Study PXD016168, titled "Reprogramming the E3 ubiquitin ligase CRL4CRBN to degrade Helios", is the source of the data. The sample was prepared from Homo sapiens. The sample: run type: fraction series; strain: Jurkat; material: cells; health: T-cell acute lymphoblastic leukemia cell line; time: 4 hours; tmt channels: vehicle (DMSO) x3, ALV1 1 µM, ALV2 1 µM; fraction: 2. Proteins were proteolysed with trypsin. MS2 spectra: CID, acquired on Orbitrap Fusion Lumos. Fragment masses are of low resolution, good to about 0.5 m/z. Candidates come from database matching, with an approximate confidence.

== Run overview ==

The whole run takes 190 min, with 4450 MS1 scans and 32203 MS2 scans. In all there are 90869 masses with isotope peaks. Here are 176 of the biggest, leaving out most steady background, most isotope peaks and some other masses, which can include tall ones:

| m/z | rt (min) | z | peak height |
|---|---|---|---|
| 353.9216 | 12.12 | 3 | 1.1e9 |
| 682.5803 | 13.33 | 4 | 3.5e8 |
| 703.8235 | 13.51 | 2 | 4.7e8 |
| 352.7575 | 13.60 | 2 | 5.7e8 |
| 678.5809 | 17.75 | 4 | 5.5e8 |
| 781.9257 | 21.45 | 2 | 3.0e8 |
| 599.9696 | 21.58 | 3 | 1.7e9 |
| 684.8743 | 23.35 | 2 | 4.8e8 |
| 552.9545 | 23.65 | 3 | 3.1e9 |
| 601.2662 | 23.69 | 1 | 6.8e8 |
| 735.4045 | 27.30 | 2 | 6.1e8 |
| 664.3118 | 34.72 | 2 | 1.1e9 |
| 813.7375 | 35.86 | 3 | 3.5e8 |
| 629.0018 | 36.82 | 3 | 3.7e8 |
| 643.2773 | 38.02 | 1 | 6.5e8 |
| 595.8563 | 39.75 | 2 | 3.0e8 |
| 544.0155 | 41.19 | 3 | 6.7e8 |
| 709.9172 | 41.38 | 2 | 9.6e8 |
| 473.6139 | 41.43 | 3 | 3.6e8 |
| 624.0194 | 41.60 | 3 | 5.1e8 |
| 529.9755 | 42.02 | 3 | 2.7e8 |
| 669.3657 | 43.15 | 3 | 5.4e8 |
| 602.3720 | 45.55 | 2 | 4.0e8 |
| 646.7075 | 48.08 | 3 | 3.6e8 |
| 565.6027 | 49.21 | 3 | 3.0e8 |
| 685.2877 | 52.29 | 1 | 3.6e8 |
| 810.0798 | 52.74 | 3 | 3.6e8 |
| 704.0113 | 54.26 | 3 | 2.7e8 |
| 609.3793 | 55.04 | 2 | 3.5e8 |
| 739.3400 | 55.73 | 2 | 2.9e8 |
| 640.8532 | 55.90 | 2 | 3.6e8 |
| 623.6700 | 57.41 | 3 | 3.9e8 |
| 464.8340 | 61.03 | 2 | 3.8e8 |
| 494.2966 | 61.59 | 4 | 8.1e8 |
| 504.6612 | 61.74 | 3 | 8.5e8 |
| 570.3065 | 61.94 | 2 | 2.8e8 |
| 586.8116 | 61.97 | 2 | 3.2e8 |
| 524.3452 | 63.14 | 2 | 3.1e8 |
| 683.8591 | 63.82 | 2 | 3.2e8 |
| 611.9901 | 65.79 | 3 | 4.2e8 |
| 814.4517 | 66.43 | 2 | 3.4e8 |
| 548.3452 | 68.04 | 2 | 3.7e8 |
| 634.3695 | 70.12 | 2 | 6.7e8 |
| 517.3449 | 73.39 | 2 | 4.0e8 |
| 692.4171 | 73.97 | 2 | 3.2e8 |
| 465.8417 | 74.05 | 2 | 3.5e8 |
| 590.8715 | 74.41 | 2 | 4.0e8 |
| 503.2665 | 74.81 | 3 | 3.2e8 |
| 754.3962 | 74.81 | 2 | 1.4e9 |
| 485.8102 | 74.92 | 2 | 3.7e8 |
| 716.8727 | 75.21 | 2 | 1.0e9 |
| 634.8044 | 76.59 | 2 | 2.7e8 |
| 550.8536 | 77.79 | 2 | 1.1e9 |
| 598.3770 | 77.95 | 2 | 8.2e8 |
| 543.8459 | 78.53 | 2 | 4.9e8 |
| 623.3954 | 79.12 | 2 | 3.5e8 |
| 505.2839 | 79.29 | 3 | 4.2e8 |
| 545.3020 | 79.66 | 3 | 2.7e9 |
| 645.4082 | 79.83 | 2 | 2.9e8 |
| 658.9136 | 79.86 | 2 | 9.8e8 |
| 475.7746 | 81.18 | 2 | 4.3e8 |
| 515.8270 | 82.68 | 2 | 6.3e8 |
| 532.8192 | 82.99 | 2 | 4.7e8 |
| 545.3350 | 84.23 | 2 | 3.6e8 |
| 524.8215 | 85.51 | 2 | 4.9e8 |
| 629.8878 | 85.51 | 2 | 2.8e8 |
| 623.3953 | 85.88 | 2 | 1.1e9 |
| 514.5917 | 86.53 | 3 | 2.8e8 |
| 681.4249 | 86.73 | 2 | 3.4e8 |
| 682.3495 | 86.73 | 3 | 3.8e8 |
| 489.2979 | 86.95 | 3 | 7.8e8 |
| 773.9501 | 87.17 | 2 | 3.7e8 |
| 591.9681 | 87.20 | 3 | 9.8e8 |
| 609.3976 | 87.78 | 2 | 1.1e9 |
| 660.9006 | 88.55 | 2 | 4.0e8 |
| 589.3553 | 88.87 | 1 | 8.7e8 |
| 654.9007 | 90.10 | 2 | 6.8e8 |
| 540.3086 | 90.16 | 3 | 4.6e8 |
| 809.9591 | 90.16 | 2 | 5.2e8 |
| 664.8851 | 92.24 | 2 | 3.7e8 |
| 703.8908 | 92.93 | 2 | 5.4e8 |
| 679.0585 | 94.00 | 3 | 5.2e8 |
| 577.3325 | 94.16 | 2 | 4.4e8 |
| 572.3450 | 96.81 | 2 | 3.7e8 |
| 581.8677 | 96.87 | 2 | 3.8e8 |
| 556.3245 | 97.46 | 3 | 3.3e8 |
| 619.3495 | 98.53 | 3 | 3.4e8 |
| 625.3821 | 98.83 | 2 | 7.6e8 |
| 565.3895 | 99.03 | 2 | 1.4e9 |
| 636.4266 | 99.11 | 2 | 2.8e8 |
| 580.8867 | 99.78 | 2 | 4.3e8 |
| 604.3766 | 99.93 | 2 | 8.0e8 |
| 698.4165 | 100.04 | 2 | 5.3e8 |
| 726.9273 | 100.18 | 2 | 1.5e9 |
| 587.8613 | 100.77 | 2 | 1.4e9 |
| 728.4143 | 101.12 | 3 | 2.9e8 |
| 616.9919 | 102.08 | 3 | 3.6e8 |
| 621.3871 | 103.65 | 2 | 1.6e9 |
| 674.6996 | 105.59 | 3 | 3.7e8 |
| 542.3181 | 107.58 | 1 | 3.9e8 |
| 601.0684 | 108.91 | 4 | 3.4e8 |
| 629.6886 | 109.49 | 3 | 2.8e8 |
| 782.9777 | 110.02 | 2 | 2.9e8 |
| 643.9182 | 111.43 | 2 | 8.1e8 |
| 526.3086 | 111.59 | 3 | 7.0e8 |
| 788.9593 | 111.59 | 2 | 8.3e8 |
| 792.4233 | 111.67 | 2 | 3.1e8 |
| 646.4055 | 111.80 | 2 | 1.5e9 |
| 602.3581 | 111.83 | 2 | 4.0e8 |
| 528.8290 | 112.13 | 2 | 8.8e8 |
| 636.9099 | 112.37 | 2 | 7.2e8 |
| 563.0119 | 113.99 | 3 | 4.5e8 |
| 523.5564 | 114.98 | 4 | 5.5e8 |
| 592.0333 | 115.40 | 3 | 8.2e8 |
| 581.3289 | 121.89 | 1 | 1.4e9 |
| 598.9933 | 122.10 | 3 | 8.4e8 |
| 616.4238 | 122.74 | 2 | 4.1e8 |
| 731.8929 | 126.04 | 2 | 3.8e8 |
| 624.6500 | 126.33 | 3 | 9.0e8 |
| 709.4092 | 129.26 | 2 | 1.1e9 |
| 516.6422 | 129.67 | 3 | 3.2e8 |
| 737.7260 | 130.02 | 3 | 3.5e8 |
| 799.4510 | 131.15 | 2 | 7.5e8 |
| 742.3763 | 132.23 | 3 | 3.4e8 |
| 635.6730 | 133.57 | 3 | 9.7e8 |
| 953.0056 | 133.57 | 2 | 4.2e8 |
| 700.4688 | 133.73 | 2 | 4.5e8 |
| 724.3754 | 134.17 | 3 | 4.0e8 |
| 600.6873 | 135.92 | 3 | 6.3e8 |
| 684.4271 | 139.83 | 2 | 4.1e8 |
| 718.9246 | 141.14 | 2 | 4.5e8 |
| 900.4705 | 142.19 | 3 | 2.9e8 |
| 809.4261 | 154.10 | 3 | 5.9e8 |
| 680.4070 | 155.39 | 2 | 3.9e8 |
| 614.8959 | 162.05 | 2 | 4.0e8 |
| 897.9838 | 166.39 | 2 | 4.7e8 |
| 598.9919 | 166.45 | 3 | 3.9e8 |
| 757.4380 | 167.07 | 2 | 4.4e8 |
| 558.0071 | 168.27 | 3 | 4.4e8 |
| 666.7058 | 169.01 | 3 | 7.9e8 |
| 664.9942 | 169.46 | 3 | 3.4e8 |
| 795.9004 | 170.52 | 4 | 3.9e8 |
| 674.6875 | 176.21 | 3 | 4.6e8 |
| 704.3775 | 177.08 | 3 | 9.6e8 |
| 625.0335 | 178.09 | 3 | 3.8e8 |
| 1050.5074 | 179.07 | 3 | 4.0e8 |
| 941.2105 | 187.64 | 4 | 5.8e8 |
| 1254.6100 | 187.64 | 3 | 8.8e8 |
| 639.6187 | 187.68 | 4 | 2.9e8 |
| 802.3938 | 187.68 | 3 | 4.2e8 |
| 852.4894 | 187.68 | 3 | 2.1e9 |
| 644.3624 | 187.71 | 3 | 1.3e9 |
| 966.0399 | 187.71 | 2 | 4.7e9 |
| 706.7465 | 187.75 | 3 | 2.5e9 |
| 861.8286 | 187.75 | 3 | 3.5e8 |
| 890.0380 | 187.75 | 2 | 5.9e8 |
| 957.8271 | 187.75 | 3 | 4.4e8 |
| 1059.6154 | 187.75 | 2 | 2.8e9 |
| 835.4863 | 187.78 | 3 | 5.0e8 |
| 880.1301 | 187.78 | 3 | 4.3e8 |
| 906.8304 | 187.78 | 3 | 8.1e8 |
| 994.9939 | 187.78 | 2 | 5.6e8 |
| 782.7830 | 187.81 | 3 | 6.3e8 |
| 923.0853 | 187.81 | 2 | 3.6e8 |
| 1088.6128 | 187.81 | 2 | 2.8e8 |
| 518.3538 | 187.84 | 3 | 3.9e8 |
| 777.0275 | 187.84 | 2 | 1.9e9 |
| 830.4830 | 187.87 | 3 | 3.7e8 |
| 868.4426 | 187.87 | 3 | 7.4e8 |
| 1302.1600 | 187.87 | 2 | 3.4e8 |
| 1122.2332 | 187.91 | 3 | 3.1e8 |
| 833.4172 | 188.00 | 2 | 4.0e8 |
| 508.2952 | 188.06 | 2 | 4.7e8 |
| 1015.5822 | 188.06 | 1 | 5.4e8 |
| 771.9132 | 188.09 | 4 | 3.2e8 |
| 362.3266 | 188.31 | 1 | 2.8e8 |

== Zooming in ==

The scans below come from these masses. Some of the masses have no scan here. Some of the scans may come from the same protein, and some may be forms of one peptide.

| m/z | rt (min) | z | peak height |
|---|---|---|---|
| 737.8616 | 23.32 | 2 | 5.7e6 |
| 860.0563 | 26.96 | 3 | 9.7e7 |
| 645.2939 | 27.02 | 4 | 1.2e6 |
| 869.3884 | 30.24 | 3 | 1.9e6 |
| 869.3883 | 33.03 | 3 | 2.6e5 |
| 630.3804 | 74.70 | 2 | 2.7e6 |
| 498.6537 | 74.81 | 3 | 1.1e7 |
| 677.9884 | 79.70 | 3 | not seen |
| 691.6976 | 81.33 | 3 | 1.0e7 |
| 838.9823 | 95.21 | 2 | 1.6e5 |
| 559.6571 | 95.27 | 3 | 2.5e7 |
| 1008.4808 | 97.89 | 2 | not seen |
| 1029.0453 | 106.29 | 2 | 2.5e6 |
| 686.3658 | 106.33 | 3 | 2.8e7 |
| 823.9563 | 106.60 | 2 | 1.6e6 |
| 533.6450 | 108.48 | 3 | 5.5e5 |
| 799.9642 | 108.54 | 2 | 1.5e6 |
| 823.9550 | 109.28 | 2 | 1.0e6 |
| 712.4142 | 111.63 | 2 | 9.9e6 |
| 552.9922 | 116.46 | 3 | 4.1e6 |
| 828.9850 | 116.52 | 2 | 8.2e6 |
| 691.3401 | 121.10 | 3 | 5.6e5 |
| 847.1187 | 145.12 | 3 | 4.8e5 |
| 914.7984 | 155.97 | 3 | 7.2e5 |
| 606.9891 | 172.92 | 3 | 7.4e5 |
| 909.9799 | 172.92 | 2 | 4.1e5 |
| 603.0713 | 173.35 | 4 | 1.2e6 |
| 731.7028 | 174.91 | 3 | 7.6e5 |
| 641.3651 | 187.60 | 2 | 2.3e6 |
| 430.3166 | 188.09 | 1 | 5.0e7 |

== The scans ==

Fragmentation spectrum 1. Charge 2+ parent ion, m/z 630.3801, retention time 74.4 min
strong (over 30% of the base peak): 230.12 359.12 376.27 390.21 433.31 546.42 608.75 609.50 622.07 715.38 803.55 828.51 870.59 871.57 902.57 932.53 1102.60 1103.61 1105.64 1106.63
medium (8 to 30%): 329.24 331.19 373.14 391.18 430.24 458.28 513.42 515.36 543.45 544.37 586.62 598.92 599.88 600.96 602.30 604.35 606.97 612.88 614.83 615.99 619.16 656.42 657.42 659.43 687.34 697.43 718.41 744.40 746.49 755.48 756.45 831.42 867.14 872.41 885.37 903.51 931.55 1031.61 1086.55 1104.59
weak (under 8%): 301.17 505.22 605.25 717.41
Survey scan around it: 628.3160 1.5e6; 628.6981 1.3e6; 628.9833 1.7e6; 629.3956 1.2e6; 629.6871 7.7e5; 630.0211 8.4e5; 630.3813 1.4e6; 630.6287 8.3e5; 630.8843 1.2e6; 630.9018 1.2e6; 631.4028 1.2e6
Leading candidate: [TMT6plex]-VTLIVDNTR - 98%
Peak assignments:
- 301.17: a(1)
- 329.24: b(1)
- 359.12: y(6)^2+
- 373.14: y(3)-NH3
- 390.21: y(3)
- 430.24: b(2)
- 505.22: y(4)
- 515.36: a(3)
- 543.45: b(3)
- 604.35: y(5)
- 656.42: b(4)
- 717.41: y(6)
- 755.48: b(5)
- 870.59: b(6)
- 931.55: y(8)

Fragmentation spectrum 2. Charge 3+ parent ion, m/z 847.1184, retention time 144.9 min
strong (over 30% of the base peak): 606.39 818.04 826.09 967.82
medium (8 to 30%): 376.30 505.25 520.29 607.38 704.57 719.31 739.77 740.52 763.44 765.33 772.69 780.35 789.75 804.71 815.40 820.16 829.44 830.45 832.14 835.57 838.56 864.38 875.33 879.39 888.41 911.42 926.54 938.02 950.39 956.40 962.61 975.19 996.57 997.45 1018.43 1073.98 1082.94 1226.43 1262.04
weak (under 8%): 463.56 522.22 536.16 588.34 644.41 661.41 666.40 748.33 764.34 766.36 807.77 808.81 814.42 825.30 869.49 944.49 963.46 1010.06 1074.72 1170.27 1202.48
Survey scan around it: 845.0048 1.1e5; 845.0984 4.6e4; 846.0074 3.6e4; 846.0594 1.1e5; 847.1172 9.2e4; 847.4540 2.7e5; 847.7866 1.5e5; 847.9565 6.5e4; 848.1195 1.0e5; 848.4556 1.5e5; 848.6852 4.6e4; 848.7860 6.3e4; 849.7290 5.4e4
Leading candidate: QGNGPVLVC[Carbamidomethyl]APSNIAVDQLTEK[TMT6plex] - 90%
Peak assignments:
- 376.30: y(1)
- 505.25: y(2)
- 536.16: b(6)-NH3
- 588.34: y(3)-H2O
- 606.39: y(3)
- 607.38: y(3) 13C
- 666.40: b(7)
- 704.57: b(14)^2+
- 719.31: y(4)
- 739.77: b(15)^2+
- 748.33: b(8)-NH3
- 765.33: b(8)
- 772.69: y(12)^2+
- 789.75: b(16)^2+
- 829.44: y(5)-H2O
- 830.45: y(5)-H2O 13C
- 888.41: y(14)^2+
- 911.42: b(18)^2+
- 944.49: y(6)-H2O
- 962.61: y(6)
- 963.46: y(6) 13C
- 967.82: b(19)^2+
- 996.57: b(10)
- 1018.43: b(20)^2+

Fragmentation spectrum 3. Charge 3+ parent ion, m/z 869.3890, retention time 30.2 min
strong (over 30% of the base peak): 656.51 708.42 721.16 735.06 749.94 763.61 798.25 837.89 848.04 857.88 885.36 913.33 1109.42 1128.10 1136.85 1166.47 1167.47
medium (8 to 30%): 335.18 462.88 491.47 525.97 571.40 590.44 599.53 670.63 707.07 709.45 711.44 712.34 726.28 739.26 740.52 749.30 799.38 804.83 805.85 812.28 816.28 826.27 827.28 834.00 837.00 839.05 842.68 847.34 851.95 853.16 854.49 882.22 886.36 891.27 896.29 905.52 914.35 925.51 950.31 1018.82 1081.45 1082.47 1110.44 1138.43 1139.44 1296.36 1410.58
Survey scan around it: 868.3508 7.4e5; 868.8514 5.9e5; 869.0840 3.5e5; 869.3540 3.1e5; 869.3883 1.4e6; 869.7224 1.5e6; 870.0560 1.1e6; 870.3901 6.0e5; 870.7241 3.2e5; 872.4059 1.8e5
Leading candidate: no peptide assigned

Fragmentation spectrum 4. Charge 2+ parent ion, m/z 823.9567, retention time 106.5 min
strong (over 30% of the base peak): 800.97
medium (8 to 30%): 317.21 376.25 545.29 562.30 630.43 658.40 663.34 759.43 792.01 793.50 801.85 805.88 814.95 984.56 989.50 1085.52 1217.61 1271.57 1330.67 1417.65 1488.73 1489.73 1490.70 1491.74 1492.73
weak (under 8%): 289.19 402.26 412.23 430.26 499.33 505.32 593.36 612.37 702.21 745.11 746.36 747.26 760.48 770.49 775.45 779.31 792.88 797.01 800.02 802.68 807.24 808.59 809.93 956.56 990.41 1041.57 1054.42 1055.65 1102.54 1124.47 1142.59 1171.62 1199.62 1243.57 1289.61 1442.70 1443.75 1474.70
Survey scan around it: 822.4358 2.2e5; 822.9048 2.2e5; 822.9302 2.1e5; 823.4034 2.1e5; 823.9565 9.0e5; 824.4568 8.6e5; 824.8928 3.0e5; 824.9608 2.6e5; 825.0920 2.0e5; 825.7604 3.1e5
Leading candidate: [TMT6plex]-SIS[Formyl]LYYTGEK[TMT6plex] - 85%
Peak assignments:
- 289.19: a(1)
- 317.21: b(1)
- 376.25: y(1)
- 402.26: a(2)
- 412.23: b(2)-H2O
- 430.26: b(2)
- 505.32: y(2)
- 545.29: b(3)
- 562.30: y(3)
- 630.43: a(4)
- 658.40: b(4)
- 663.34: y(4)
- 814.95: parent-H2O^2+
- 956.56: a(6)
- 984.56: b(6)
- 989.50: y(6)
- 990.41: y(6) 13C
- 1085.52: b(7)
- 1102.54: y(7)
- 1124.47: b(8)-H2O
- 1142.59: b(8)
- 1199.62: y(8)-H2O
- 1217.61: y(8)
- 1271.57: b(9)
- 1330.67: y(9)

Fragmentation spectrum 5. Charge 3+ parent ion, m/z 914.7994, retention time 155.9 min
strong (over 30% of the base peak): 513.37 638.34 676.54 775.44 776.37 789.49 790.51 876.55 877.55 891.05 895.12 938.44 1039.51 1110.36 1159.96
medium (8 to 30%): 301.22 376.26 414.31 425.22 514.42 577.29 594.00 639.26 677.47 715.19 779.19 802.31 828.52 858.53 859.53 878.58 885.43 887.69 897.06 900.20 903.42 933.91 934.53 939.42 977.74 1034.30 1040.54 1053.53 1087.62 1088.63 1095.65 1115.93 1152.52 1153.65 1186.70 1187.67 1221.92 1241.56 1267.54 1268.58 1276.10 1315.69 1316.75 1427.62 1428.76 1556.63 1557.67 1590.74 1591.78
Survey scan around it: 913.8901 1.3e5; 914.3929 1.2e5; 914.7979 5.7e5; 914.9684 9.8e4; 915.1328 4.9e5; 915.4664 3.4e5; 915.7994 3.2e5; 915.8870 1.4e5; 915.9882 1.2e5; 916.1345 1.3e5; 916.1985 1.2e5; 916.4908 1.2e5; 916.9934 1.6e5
Leading candidate: [TMT6plex]-ALVYLSPNVEC[Carbamidomethyl]DLTYHNVYSR - 99%
Peak assignments:
- 301.22: b(1)
- 414.31: b(2)
- 425.22: y(3)
- 513.37: b(3)
- 514.42: b(3) 13C
- 594.00: b(9)^2+
- 638.34: y(5)
- 639.26: y(5) 13C
- 676.54: b(4)
- 677.47: b(4) 13C
- 775.44: y(6)
- 776.37: y(6) 13C
- 779.19: y(12)^2+
- 789.49: b(5)
- 790.51: b(5) 13C
- 828.52: y(13)^2+
- 858.53: b(6)-H2O
- 859.53: b(6)-H2O 13C
- 876.55: b(6)
- 877.55: b(6) 13C
- 885.43: y(14)^2+
- 933.91: y(15)^2+
- 938.44: y(7)
- 939.42: y(7) 13C
- 977.74: y(16)^2+
- 1034.30: y(17)^2+
- 1039.51: y(8)
- 1040.54: y(8) 13C
- 1053.53: b(16)^2+
- 1087.62: b(8)
- 1110.36: b(17)^2+
- 1115.93: y(18)^2+
- 1152.52: y(9)
- 1159.96: b(18)^2+
- 1186.70: b(9)
- 1187.67: b(9) 13C
- 1221.92: y(20)^2+
- 1241.56: b(19)^2+
- 1267.54: y(10)
- 1276.10: b(20)-NH3^2+ or b(20)-H2O^2+
- 1315.69: b(10)
- 1427.62: y(11)
- 1428.76: y(11) 13C
- 1556.63: y(12)
- 1557.67: y(12) 13C
- 1590.74: b(12)
- 1591.78: b(12) 13C

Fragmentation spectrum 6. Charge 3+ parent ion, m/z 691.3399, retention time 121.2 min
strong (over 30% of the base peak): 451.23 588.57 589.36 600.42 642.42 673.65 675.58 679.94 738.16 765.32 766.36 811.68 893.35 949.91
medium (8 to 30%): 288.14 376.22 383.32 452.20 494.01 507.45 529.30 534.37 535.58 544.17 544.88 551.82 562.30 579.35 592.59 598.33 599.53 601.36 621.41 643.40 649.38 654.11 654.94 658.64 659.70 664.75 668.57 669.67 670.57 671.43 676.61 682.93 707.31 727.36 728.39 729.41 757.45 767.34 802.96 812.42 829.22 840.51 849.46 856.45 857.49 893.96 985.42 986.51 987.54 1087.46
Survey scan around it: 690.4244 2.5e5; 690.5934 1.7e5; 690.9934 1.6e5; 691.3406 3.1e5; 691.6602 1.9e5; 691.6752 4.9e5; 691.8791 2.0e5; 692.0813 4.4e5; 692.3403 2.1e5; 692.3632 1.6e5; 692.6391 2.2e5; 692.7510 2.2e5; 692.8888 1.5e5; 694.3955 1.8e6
Leading candidate: [TMT6plex]-GEIIDNDTEEEFYLR - 99%
Peak assignments:
- 288.14: y(2)
- 451.23: y(3)
- 452.20: y(3) 13C
- 494.01: b(7)^2+
- 529.30: b(3)
- 544.17: b(8)^2+ or y(8)^2+
- 598.33: y(4)
- 642.42: b(4)
- 643.40: b(4) 13C
- 673.65: b(10)^2+
- 727.36: y(5)
- 738.16: b(11)^2+
- 757.45: b(5)
- 811.68: b(12)^2+
- 829.22: y(13)^2+
- 856.45: y(6)
- 893.35: y(14)^2+ or b(13)^2+
- 949.91: b(14)^2+
- 985.42: y(7)
- 986.51: b(7)
- 987.54: b(7) 13C
- 1087.46: b(8)

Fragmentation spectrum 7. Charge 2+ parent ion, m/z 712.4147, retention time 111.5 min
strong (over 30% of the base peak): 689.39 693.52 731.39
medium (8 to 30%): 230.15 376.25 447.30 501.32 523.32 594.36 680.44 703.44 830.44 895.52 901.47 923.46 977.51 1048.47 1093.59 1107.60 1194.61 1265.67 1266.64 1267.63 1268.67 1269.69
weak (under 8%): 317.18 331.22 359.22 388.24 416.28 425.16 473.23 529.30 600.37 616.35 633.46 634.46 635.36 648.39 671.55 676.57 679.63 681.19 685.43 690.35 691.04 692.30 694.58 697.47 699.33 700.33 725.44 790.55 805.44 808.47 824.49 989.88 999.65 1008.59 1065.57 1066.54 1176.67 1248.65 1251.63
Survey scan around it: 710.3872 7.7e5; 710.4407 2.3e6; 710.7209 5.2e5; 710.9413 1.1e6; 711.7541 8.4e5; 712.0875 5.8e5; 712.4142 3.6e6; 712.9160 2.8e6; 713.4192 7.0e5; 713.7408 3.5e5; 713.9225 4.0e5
Leading candidate: unassigned

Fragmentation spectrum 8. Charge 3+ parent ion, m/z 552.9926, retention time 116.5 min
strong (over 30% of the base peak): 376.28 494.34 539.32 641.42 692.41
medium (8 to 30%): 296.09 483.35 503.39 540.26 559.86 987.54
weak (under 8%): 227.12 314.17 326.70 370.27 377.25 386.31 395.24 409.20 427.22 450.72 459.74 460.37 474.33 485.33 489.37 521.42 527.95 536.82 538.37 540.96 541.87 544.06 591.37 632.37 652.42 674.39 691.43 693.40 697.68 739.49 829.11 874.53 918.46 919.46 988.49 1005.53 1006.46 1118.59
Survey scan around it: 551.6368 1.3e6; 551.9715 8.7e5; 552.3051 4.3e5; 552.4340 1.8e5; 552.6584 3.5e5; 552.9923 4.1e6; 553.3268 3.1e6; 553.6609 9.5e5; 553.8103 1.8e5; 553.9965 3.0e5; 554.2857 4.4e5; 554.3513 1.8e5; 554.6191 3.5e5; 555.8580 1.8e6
Leading candidate: [TMT6plex]-VVYTPESLYK[TMT6plex] - 99%
Peak assignments:
- 296.09: b(3)^2+
- 370.27: y(4)^2+
- 376.28: y(1)
- 377.25: y(1) 13C
- 386.31: b(5)-H2O^2+
- 459.74: b(6)^2+
- 474.33: y(6)-H2O^2+
- 483.35: y(6)^2+
- 494.34: b(7)-H2O^2+
- 503.39: b(7)^2+
- 539.32: y(2)
- 540.26: y(2) 13C
- 559.86: b(8)^2+
- 591.37: b(3)
- 632.37: b(9)-H2O^2+
- 641.42: b(9)^2+
- 652.42: y(3)
- 674.39: b(4)-H2O
- 692.41: b(4)
- 693.40: b(4) 13C
- 739.49: y(4)
- 918.46: b(6)
- 919.46: b(6) 13C
- 987.54: b(7)-H2O
- 988.49: b(7)-H2O 13C
- 1005.53: b(7)
- 1006.46: b(7) 13C
- 1118.59: b(8)

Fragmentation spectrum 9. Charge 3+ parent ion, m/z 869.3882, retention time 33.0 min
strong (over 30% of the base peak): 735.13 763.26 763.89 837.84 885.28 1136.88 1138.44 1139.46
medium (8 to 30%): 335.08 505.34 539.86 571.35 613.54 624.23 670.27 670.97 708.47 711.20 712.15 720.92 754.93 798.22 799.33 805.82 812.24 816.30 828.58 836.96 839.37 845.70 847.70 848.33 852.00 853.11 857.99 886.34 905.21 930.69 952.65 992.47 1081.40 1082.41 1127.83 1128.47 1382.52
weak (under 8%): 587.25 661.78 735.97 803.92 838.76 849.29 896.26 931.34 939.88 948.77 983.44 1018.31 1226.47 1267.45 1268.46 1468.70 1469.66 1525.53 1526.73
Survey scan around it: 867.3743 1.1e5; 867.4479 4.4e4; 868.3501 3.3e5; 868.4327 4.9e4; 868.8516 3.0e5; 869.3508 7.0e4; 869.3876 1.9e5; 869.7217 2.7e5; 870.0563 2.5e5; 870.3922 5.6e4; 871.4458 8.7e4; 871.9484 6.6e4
Leading candidate: [TMT6plex]-DLLHS[Formyl]EGSENEGPVSSSSSDC[Carbamidomethyl]R - 85%
Peak assignments:
- 335.08: y(2)
- 505.34: b(7)^2+
- 571.35: b(3)
- 613.54: b(9)^2+
- 624.23: y(5)
- 670.27: b(10)^2+
- 708.47: b(4)
- 711.20: y(6)
- 712.15: y(6) 13C
- 735.13: b(11)^2+
- 763.26: b(12)^2+
- 798.22: y(7)
- 812.24: b(13)^2+
- 885.28: y(8)
- 886.34: y(8) 13C
- 905.21: b(15)^2+
- 1018.31: y(19)^2+
- 1081.40: y(10)
- 1082.41: y(10) 13C
- 1136.88: b(20)^2+
- 1138.44: y(11)
- 1139.46: y(11) 13C
- 1267.45: y(12)
- 1468.70: b(11)
- 1469.66: b(11) 13C
- 1525.53: b(12)

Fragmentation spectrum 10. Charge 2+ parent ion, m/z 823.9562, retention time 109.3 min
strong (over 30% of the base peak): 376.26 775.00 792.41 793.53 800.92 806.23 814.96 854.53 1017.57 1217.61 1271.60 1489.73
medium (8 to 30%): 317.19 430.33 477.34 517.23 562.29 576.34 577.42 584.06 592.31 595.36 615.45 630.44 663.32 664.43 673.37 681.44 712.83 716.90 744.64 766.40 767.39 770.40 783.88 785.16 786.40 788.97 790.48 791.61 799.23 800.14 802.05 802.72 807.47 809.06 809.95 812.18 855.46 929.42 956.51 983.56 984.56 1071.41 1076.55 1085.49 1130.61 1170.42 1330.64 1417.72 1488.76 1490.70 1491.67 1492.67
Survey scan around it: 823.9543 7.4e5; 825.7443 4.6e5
The same precursor as scan 4, but 3 min later. A modification may sit on another residue here, which would move the fragments between the two sites. Recurring here: that scan's b(1), b(2), b(7), b(9), y(1), y(3), y(8) and y(9).
Leading candidate: [TMT6plex]-SISLYYT[Formyl]GEK[TMT6plex] - 80%
Peak assignments:
- 317.19: b(1)
- 376.26: y(1)
- 430.33: b(2)
- 517.23: b(3)
- 562.29: y(3)
- 630.44: b(4)
- 673.37: y(4)-H2O
- 793.53: b(5)
- 814.96: parent-H2O^2+
- 854.53: y(5)
- 855.46: y(5) 13C
- 956.51: b(6)
- 1017.57: y(6)
- 1085.49: b(7)
- 1130.61: y(7)
- 1217.61: y(8)
- 1271.60: b(9)
- 1330.64: y(9)

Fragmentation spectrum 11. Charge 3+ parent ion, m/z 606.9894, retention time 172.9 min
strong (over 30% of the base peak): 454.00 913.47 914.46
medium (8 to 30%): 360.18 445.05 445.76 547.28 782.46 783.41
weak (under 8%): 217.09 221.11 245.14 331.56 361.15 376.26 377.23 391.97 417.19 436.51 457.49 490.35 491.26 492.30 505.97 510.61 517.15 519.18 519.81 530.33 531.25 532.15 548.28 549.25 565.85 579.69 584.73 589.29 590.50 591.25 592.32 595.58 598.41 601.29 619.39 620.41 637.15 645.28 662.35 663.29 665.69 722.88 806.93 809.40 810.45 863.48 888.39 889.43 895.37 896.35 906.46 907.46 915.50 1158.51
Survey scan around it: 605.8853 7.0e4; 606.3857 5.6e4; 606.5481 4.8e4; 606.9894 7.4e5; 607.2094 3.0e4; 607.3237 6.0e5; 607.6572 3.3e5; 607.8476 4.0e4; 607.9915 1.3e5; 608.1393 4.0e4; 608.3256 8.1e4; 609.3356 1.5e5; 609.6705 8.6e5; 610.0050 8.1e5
Leading candidate: [TMT6plex]-FIEYMPFDGNK[TMT6plex] - 99%
Peak assignments:
- 376.26: y(1)
- 445.05: y(6)-H2O^2+ or y(6)-NH3^2+
- 454.00: y(6)^2+
- 505.97: b(6)^2+
- 519.18: y(7)^2+
- 530.33: y(3)-NH3
- 547.28: y(3)
- 548.28: y(3) 13C
- 662.35: y(4)
- 782.46: b(4)
- 809.40: y(5)
- 889.43: y(6)-NH3
- 906.46: y(6)
- 913.47: b(5)

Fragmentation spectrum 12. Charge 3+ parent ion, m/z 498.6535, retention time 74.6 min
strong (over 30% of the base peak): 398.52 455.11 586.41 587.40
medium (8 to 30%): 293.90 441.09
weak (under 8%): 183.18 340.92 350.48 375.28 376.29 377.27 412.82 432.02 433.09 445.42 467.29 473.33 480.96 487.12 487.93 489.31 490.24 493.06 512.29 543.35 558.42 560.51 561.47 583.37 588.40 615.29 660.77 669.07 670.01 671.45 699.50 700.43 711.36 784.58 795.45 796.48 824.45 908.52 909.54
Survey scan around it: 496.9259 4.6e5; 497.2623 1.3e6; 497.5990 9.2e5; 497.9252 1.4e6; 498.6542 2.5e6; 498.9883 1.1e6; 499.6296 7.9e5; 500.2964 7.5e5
Leading candidate: [TMT6plex]-IVTHDIPIK[TMT6plex] - 99%
Peak assignments:
- 293.90: y(3)^2+
- 350.48: y(4)^2+
- 376.29: y(1)
- 377.27: y(1) 13C
- 398.52: b(5)^2+
- 455.11: b(6)^2+
- 489.31: y(2)
- 586.41: y(3)
- 699.50: y(4)
- 795.45: b(5)
- 908.52: b(6)

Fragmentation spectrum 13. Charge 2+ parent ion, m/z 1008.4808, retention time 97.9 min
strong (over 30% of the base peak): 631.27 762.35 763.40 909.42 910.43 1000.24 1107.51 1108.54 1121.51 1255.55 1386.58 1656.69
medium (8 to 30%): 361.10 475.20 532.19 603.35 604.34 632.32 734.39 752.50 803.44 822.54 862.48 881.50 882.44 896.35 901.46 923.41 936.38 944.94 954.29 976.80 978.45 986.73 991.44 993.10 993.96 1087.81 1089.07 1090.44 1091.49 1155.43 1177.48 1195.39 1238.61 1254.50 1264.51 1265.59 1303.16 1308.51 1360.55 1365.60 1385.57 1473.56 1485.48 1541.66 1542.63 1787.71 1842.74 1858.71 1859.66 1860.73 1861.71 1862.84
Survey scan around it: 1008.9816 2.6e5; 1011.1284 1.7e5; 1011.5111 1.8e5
Leading candidate: [TMT6plex]-MNGVMFPGNSPSYTER - 99%
Peak assignments:
- 361.10: b(1)
- 475.20: b(2)
- 532.19: b(3)
- 603.35: a(4)
- 631.27: b(4)
- 632.32: b(4) 13C
- 734.39: a(5)
- 762.35: b(5)
- 881.50: a(6)
- 909.42: b(6)
- 936.38: y(8)-NH3
- 978.45: a(7)
- 1000.24: parent-NH3^2+
- 1090.44: y(10)-NH3
- 1107.51: y(10)
- 1177.48: b(9)
- 1254.50: y(11)
- 1264.51: b(10)
- 1385.57: y(12)
- 1541.66: y(14)

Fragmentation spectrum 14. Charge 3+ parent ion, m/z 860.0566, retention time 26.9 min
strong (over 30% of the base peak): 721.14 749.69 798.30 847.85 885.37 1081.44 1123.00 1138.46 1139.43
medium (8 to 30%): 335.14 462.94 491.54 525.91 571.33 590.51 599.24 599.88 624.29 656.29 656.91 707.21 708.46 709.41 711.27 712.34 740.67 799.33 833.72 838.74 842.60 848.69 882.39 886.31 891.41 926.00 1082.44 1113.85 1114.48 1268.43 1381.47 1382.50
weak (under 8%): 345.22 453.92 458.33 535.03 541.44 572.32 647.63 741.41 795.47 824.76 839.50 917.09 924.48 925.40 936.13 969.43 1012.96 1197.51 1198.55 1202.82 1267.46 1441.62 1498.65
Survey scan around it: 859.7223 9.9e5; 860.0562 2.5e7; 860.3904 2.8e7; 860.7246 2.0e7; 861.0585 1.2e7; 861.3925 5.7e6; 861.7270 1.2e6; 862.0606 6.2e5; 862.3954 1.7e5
Against scan 9, this peptide measures about 27.99 Da lighter. The peaks in common include that scan's y(2), y(5), y(6), y(7), y(8), y(10), y(11) and y(12). Moved by the same mass, divided by the ion's charge: scan 9's b(7)^2+ to 491.54, b(9)^2+ to 599.24, b(10)^2+ to 656.29, b(11)^2+ to 721.14, b(12)^2+ to 749.69.
Leading candidate: [TMT6plex]-DLLHSEGSENEGPVSSSSSDC[Carbamidomethyl]R - 99%
Peak assignments:
- 335.14: y(2)
- 345.22: b(1)
- 458.33: b(2)
- 462.94: b(6)^2+
- 491.54: b(7)^2+
- 535.03: b(8)^2+
- 541.44: y(10)^2+
- 571.33: b(3)
- 572.32: b(3) 13C
- 599.24: b(9)^2+
- 624.29: y(5)
- 656.29: b(10)^2+
- 708.46: b(4)
- 709.41: b(4) 13C
- 711.27: y(6)
- 721.14: b(11)^2+
- 749.69: b(12)^2+
- 795.47: b(5)
- 798.30: y(7)
- 847.85: b(14)^2+
- 882.39: b(15)-NH3^2+ or b(15)-H2O^2+
- 885.37: y(8)
- 886.31: y(8) 13C
- 891.41: b(15)^2+
- 924.48: b(6)
- 936.13: y(18)^2+
- 1081.44: y(10)
- 1082.44: y(10) 13C
- 1123.00: b(20)^2+
- 1138.46: y(11)
- 1139.43: y(11) 13C
- 1197.51: b(9)
- 1198.55: b(9) 13C
- 1267.46: y(12)
- 1381.47: y(13)

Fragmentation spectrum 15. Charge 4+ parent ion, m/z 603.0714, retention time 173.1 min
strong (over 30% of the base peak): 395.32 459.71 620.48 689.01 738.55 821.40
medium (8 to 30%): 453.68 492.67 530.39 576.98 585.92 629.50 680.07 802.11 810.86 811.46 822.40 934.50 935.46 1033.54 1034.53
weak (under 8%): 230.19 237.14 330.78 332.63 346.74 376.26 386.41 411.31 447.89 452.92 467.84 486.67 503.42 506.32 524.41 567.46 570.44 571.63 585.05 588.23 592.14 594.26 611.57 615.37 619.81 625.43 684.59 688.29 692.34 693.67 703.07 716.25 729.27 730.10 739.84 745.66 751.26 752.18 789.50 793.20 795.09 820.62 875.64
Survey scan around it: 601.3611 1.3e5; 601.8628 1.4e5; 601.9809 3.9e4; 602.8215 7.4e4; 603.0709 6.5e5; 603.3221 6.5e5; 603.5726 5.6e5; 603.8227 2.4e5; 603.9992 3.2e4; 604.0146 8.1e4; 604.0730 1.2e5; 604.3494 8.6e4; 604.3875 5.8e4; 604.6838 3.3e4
Leading candidate: [TMT6plex]-EFWEIVHSFTDEQK[TMT6plex]R - 99%
Peak assignments:
- 330.78: y(3)^2+
- 395.32: y(4)^2+
- 452.92: y(5)^2+
- 453.68: y(9)-H2O^3+
- 459.71: y(9)^3+
- 492.67: y(10)^3+
- 503.42: y(6)^2+
- 506.32: b(2)
- 530.39: y(11)^3+
- 576.98: y(7)^2+ or b(7)-H2O^2+
- 585.92: b(7)^2+
- 620.48: y(8)^2+
- 629.50: b(8)^2+
- 680.07: y(9)-H2O^2+
- 689.01: y(9)^2+
- 692.34: b(3)
- 738.55: y(10)^2+
- 795.09: y(11)^2+
- 802.11: b(11)-H2O^2+
- 810.86: b(11)^2+
- 821.40: b(4)
- 822.40: b(4) 13C
- 875.64: b(12)^2+
- 934.50: b(5)
- 935.46: b(5) 13C
- 1033.54: b(6)
- 1034.53: b(6) 13C

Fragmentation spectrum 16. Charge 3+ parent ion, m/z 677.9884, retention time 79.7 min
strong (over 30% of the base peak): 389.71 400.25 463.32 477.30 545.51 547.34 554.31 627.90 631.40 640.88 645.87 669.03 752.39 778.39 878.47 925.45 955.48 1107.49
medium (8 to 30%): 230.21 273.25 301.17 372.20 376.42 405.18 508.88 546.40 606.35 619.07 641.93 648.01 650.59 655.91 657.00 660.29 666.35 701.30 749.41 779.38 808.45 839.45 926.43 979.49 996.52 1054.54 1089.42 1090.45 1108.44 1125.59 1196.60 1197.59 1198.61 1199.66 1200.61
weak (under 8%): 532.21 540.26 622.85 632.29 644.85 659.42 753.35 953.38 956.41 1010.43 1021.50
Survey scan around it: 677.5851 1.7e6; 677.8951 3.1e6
Against scan 13, this peptide measures about 16.00 Da heavier. The peaks in common include that scan's b(3), b(4) and y(10). Shifted by that mass: scan 13's b(5) to 778.39, b(6) to 925.45.
Leading candidate: [TMT6plex]-MNGVM[Oxidation]FPGNSPSYTER - 98%
Peak assignments:
- 405.18: y(3)
- 477.30: y(8)^2+
- 532.21: b(3)
- 540.26: b(8)^2+
- 554.31: y(10)^2+
- 627.90: y(11)^2+
- 631.40: b(4)
- 632.29: b(4) 13C
- 640.88: b(10)^2+
- 701.30: y(12)^2+
- 752.39: y(6)
- 753.35: y(6) 13C
- 778.39: b(5)
- 839.45: y(7)
- 925.45: b(6)
- 926.43: b(6) 13C
- 953.38: y(8)
- 1010.43: y(9)
- 1090.45: y(10)-NH3
- 1107.49: y(10)
- 1108.44: y(10) 13C

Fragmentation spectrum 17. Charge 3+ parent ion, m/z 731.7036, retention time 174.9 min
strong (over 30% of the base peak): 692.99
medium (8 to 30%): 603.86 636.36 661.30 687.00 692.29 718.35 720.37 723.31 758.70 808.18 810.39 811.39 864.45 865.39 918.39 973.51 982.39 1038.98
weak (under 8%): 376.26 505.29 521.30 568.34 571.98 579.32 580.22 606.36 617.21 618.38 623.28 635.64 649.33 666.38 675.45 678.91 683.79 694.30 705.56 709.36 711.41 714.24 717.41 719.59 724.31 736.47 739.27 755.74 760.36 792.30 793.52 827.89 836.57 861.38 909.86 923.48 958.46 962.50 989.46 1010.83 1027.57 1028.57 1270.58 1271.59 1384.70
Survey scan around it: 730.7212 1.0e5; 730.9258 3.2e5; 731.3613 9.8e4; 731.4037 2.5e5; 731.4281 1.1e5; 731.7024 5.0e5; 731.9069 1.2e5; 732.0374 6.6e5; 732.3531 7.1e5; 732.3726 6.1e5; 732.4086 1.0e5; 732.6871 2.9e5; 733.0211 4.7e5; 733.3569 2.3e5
Leading candidate: [TMT6plex]-QYTIEYDQISGSGYQLV - 99%
Peak assignments:
- 521.30: b(2)
- 579.32: y(5)
- 649.33: y(6)-NH3
- 666.38: y(6)
- 692.29: b(9)^2+
- 717.41: b(4)-H2O
- 718.35: b(4)-NH3
- 723.31: y(7)
- 724.31: y(7) 13C
- 808.18: b(12)^2+
- 810.39: y(8)
- 811.39: y(8) 13C
- 864.45: b(5)
- 865.39: b(5) 13C
- 918.39: b(14)^2+
- 923.48: y(9)
- 982.39: b(15)^2+
- 1027.57: b(6)
- 1038.98: b(16)^2+
- 1270.58: b(8)

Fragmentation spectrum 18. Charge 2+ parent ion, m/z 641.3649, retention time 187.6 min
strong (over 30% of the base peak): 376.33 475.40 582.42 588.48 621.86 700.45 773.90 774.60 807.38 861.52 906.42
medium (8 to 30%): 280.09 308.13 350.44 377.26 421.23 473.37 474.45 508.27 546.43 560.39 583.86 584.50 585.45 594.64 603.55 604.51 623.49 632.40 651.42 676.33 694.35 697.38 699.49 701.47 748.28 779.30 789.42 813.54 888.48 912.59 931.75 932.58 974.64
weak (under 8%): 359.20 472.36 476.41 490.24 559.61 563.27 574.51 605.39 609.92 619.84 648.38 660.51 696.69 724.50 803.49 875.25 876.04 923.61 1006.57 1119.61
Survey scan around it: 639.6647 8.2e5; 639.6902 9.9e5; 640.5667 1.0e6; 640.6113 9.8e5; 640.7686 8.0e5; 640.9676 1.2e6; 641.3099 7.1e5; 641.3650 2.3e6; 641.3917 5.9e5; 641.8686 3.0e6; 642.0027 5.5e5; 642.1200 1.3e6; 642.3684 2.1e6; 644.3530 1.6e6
Leading candidate: C[Carbamidomethyl]FLSWLVK[TMT6plex] - 99%
Peak assignments:
- 280.09: a(2)
- 308.13: b(2)
- 359.20: y(1)-NH3
- 376.33: y(1)
- 377.26: y(1) 13C
- 421.23: b(3)
- 475.40: y(2)
- 476.41: y(2) 13C
- 490.24: b(4)-H2O
- 508.27: b(4)
- 588.48: y(3)
- 632.40: parent-H2O^2+
- 676.33: b(5)-H2O
- 694.35: b(5)
- 774.60: y(4)
- 789.42: b(6)-H2O
- 807.38: b(6)
- 861.52: y(5)
- 888.48: b(7)-H2O
- 906.42: b(7)
- 974.64: y(6)

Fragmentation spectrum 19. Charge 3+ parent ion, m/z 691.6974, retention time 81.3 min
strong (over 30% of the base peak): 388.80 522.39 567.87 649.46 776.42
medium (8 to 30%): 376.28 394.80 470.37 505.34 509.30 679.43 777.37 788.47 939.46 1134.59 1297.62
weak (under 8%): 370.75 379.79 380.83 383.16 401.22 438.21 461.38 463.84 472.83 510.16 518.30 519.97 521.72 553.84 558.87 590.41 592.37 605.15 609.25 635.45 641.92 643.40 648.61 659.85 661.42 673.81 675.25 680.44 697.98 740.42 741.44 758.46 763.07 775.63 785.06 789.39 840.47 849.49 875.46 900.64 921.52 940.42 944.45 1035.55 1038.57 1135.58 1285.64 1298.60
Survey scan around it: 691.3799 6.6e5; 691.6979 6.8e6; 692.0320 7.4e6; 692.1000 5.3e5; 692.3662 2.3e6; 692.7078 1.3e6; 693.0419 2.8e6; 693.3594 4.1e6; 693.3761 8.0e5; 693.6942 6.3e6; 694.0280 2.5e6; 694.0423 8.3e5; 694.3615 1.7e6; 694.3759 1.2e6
Leading candidate: [TMT6plex]-NVM[Oxidation]VVSC[Carbamidomethyl]VYPSSEK[TMT6plex] - 99%
Peak assignments:
- 376.28: y(1)
- 388.80: y(5)^2+
- 394.80: b(5)^2+
- 470.37: y(6)^2+
- 505.34: y(2)
- 509.30: b(7)-H2O^2+
- 518.30: b(7)^2+
- 567.87: b(8)^2+
- 590.41: b(3)
- 592.37: y(3)
- 643.40: y(9)^2+
- 649.46: b(9)^2+
- 679.43: y(4)
- 680.44: y(4) 13C
- 741.44: b(11)^2+
- 758.46: y(5)-H2O
- 776.42: y(5)
- 777.37: y(5) 13C
- 788.47: b(5)
- 789.39: b(5) 13C
- 840.47: b(13)-H2O^2+
- 849.49: b(13)^2+
- 875.46: b(6)
- 939.46: y(6)
- 940.42: y(6) 13C
- 1035.55: b(7)
- 1038.57: y(7)
- 1134.59: b(8)
- 1135.58: b(8) 13C
- 1285.64: y(9)
- 1297.62: b(9)
- 1298.60: b(9) 13C

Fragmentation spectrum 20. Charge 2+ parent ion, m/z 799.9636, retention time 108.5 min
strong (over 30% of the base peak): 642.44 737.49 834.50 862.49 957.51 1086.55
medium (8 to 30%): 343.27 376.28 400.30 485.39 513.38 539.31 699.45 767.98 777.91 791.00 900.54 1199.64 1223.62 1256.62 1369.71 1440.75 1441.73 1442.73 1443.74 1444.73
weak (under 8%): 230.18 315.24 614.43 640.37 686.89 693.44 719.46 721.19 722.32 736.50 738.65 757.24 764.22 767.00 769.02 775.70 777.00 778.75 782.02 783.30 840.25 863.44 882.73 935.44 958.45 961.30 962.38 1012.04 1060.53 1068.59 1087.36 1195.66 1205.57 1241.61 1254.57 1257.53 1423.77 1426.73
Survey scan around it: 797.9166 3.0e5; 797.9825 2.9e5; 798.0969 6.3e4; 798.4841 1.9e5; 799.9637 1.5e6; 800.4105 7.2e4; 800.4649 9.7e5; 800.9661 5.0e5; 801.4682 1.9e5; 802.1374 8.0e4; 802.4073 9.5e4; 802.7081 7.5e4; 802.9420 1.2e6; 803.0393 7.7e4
Leading candidate: [TMT6plex]-LGIEGYPTYK[TMT6plex] - 99%
Peak assignments:
- 315.24: a(1)
- 343.27: b(1)
- 376.28: y(1)
- 400.30: b(2)
- 485.39: a(3)
- 513.38: b(3)
- 539.31: y(2)
- 614.43: a(4)
- 640.37: y(3)
- 642.44: b(4)
- 699.45: b(5)
- 719.46: y(4)-H2O
- 737.49: y(4)
- 738.65: y(4) 13C
- 791.00: parent-H2O^2+
- 834.50: a(6)
- 862.49: b(6)
- 863.44: b(6) 13C
- 900.54: y(5)
- 957.51: y(6)
- 958.45: y(6) 13C
- 1060.53: b(8)
- 1068.59: y(7)-H2O
- 1086.55: y(7)
- 1087.36: y(7) 13C
- 1195.66: a(9)
- 1199.64: y(8)
- 1205.57: b(9)-H2O
- 1223.62: b(9)
- 1256.62: y(9)
- 1257.53: y(9) 13C

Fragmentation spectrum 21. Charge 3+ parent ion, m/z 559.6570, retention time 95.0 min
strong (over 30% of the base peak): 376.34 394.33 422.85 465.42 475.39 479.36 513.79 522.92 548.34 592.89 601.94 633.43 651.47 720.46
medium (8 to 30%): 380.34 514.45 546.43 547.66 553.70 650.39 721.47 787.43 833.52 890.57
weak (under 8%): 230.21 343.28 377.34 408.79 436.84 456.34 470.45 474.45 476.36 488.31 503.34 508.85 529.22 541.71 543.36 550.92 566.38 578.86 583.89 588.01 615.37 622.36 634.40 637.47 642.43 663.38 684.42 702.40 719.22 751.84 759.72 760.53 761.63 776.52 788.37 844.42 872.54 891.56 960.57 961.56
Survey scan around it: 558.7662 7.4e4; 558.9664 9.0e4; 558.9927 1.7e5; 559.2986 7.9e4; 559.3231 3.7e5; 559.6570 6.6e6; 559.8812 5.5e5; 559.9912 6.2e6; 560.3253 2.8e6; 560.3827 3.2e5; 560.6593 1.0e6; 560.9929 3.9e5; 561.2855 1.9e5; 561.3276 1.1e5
Leading candidate: [TMT6plex]-LC[Carbamidomethyl]FHGLSSAVK[TMT6plex] - 99%
Peak assignments:
- 343.28: b(1)
- 376.34: y(1)
- 377.34: y(1) 13C
- 394.33: b(4)^2+
- 422.85: b(5)^2+
- 475.39: y(2)
- 476.36: y(2) 13C
- 479.36: b(6)^2+
- 503.34: b(2)
- 514.45: y(8)^2+
- 522.92: b(7)^2+
- 546.43: y(3)
- 553.70: parent-H2O^3+
- 566.38: b(8)^2+
- 588.01: y(9)^2+
- 592.89: b(9)-H2O^2+
- 601.94: b(9)^2+
- 622.36: a(3)
- 633.43: y(4)
- 634.40: y(4) 13C
- 650.39: b(3)
- 651.47: b(10)^2+
- 720.46: y(5)
- 721.47: y(5) 13C
- 787.43: b(4)
- 788.37: b(4) 13C
- 833.52: y(6)
- 844.42: b(5)
- 890.57: y(7)
- 891.56: y(7) 13C

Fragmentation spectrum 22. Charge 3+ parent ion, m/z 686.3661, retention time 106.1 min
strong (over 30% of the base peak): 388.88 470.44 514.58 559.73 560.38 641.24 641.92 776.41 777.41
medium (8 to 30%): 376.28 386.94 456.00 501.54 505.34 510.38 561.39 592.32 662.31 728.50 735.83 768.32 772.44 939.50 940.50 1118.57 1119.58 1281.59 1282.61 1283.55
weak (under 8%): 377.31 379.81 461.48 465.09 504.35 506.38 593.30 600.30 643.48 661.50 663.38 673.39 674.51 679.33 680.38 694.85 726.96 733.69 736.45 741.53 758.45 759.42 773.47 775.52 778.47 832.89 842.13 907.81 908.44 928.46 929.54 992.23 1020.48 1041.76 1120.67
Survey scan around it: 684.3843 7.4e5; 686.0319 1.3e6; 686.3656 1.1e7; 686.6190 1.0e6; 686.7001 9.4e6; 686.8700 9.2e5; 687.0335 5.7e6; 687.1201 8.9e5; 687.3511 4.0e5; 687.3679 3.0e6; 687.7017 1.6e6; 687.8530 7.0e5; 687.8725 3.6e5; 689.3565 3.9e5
Against scan 19, this peptide measures about 15.99 Da lighter. Recurring here: that scan's y(2), y(3), y(4), y(5), y(5)^2+, y(6), y(6)^2+ and y(9)^2+. Shifted by that mass, divided by the ion's charge: scan 19's b(5) to 772.44, b(5)^2+ to 386.94, b(7)^2+ to 510.38, b(8) to 1118.57, b(8)^2+ to 559.73.
Leading candidate: [TMT6plex]-NVMVVSC[Carbamidomethyl]VYPSSEK[TMT6plex] - 99%
Peak assignments:
- 376.28: y(1)
- 377.31: y(1) 13C
- 386.94: b(5)^2+
- 388.88: y(5)^2+
- 470.44: y(6)^2+
- 501.54: b(7)-H2O^2+
- 505.34: y(2)
- 506.38: y(2) 13C
- 510.38: b(7)^2+
- 559.73: b(8)^2+
- 592.32: y(3)
- 593.30: y(3) 13C
- 641.24: b(9)^2+
- 643.48: y(9)^2+
- 662.31: y(4)-NH3
- 663.38: y(4)-NH3 13C
- 673.39: b(4)
- 679.33: y(4)
- 680.38: y(4) 13C
- 758.45: y(5)-H2O
- 768.32: b(12)-H2O^2+ or b(12)-NH3^2+
- 772.44: b(5)
- 776.41: y(5)
- 777.41: y(5) 13C
- 939.50: y(6)
- 1118.57: b(8)
- 1281.59: b(9)

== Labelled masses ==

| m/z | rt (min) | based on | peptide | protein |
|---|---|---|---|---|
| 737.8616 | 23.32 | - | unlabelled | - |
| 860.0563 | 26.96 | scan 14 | [TMT6plex]-DLLHSEGSENEGPVSSSSSDC[Carbamidomethyl]R | PPP4R2 |
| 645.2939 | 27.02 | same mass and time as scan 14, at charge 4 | [TMT6plex]-DLLHSEGSENEGPVSSSSSDC[Carbamidomethyl]R | PPP4R2 |
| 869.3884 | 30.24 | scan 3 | unlabelled | - |
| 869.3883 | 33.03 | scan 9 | [TMT6plex]-DLLHS[Formyl]EGSENEGPVSSSSSDC[Carbamidomethyl]R | PPP4R2 |
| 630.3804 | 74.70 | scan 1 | [TMT6plex]-VTLIVDNTR | BTBD10 |
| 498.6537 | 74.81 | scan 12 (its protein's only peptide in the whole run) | [TMT6plex]-IVTHDIPIK[TMT6plex] | HUS1 (rests on one peptide) |
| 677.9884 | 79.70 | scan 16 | [TMT6plex]-MNGVM[Oxidation]FPGNSPSYTER | PPP4R2 |
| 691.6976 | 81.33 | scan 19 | [TMT6plex]-NVM[Oxidation]VVSC[Carbamidomethyl]VYPSSEK[TMT6plex] | PPP4R2 |
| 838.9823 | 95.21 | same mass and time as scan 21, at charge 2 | [TMT6plex]-LC[Carbamidomethyl]FHGLSSAVK[TMT6plex] | NELFA |
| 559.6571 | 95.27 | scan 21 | [TMT6plex]-LC[Carbamidomethyl]FHGLSSAVK[TMT6plex] | NELFA |
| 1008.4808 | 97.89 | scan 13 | [TMT6plex]-MNGVMFPGNSPSYTER | PPP4R2 |
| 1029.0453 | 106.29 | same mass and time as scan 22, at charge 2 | [TMT6plex]-NVMVVSC[Carbamidomethyl]VYPSSEK[TMT6plex] | PPP4R2 |
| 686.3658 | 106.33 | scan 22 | [TMT6plex]-NVMVVSC[Carbamidomethyl]VYPSSEK[TMT6plex] | PPP4R2 |
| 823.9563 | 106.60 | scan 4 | [TMT6plex]-SIS[Formyl]LYYTGEK[TMT6plex] | NCL |
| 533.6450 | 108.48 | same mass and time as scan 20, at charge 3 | [TMT6plex]-LGIEGYPTYK[TMT6plex] | BTBD10 |
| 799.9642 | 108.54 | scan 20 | [TMT6plex]-LGIEGYPTYK[TMT6plex] | BTBD10 |
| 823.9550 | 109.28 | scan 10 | [TMT6plex]-SISLYYT[Formyl]GEK[TMT6plex] (uncertain) | NCL, if the peptide is right |
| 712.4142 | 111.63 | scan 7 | unlabelled | - |
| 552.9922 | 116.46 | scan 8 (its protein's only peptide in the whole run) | [TMT6plex]-VVYTPESLYK[TMT6plex] | SLFN5 (rests on one peptide) |
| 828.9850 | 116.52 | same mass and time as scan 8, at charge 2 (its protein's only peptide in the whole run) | [TMT6plex]-VVYTPESLYK[TMT6plex] | SLFN5 (rests on one peptide) |
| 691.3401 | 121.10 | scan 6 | [TMT6plex]-GEIIDNDTEEEFYLR | CTNNBL1 |
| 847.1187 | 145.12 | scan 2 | QGNGPVLVC[Carbamidomethyl]APSNIAVDQLTEK[TMT6plex] | UPF1 |
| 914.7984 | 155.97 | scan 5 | [TMT6plex]-ALVYLSPNVEC[Carbamidomethyl]DLTYHNVYSR | UBE3A |
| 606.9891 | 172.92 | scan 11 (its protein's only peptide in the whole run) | [TMT6plex]-FIEYMPFDGNK[TMT6plex] | MOCS1 (rests on one peptide) |
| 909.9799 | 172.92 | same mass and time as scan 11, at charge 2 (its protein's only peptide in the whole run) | [TMT6plex]-FIEYMPFDGNK[TMT6plex] | MOCS1 (rests on one peptide) |
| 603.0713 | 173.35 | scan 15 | [TMT6plex]-EFWEIVHSFTDEQK[TMT6plex]R | UBE3A |
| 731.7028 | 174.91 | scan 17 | [TMT6plex]-QYTIEYDQISGSGYQLV | ZDHHC17 |
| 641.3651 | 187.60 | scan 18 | C[Carbamidomethyl]FLSWLVK[TMT6plex] | UPF1 |
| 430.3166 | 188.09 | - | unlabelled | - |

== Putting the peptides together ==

- Scans 1 and 20: 2 peptides of BTB/POZ domain-containing protein 10 (BTBD10, Q9BSF8). These scans cover residues 169-177 and 369-378 of its 475 residues.
- Scans 2 and 18: 2 peptides of Regulator of nonsense transcripts 1 (UPF1, Q92900). These scans cover residues 237-244 and 523-544 of its 1129 residues.
- Scans 5 and 15: 2 peptides of Ubiquitin-protein ligase E3A (UBE3A, Q05086). These scans cover residues 259-279 and 789-803 of its 875 residues.
- Scans 9, 13, 14, 16, 19 and 22: 3 peptides of Serine/threonine-protein phosphatase 4 regulatory subunit 2 (PPP4R2, Q9NY27). These scans cover residues 128-141, 150-165 and 357-378 of its 417 residues.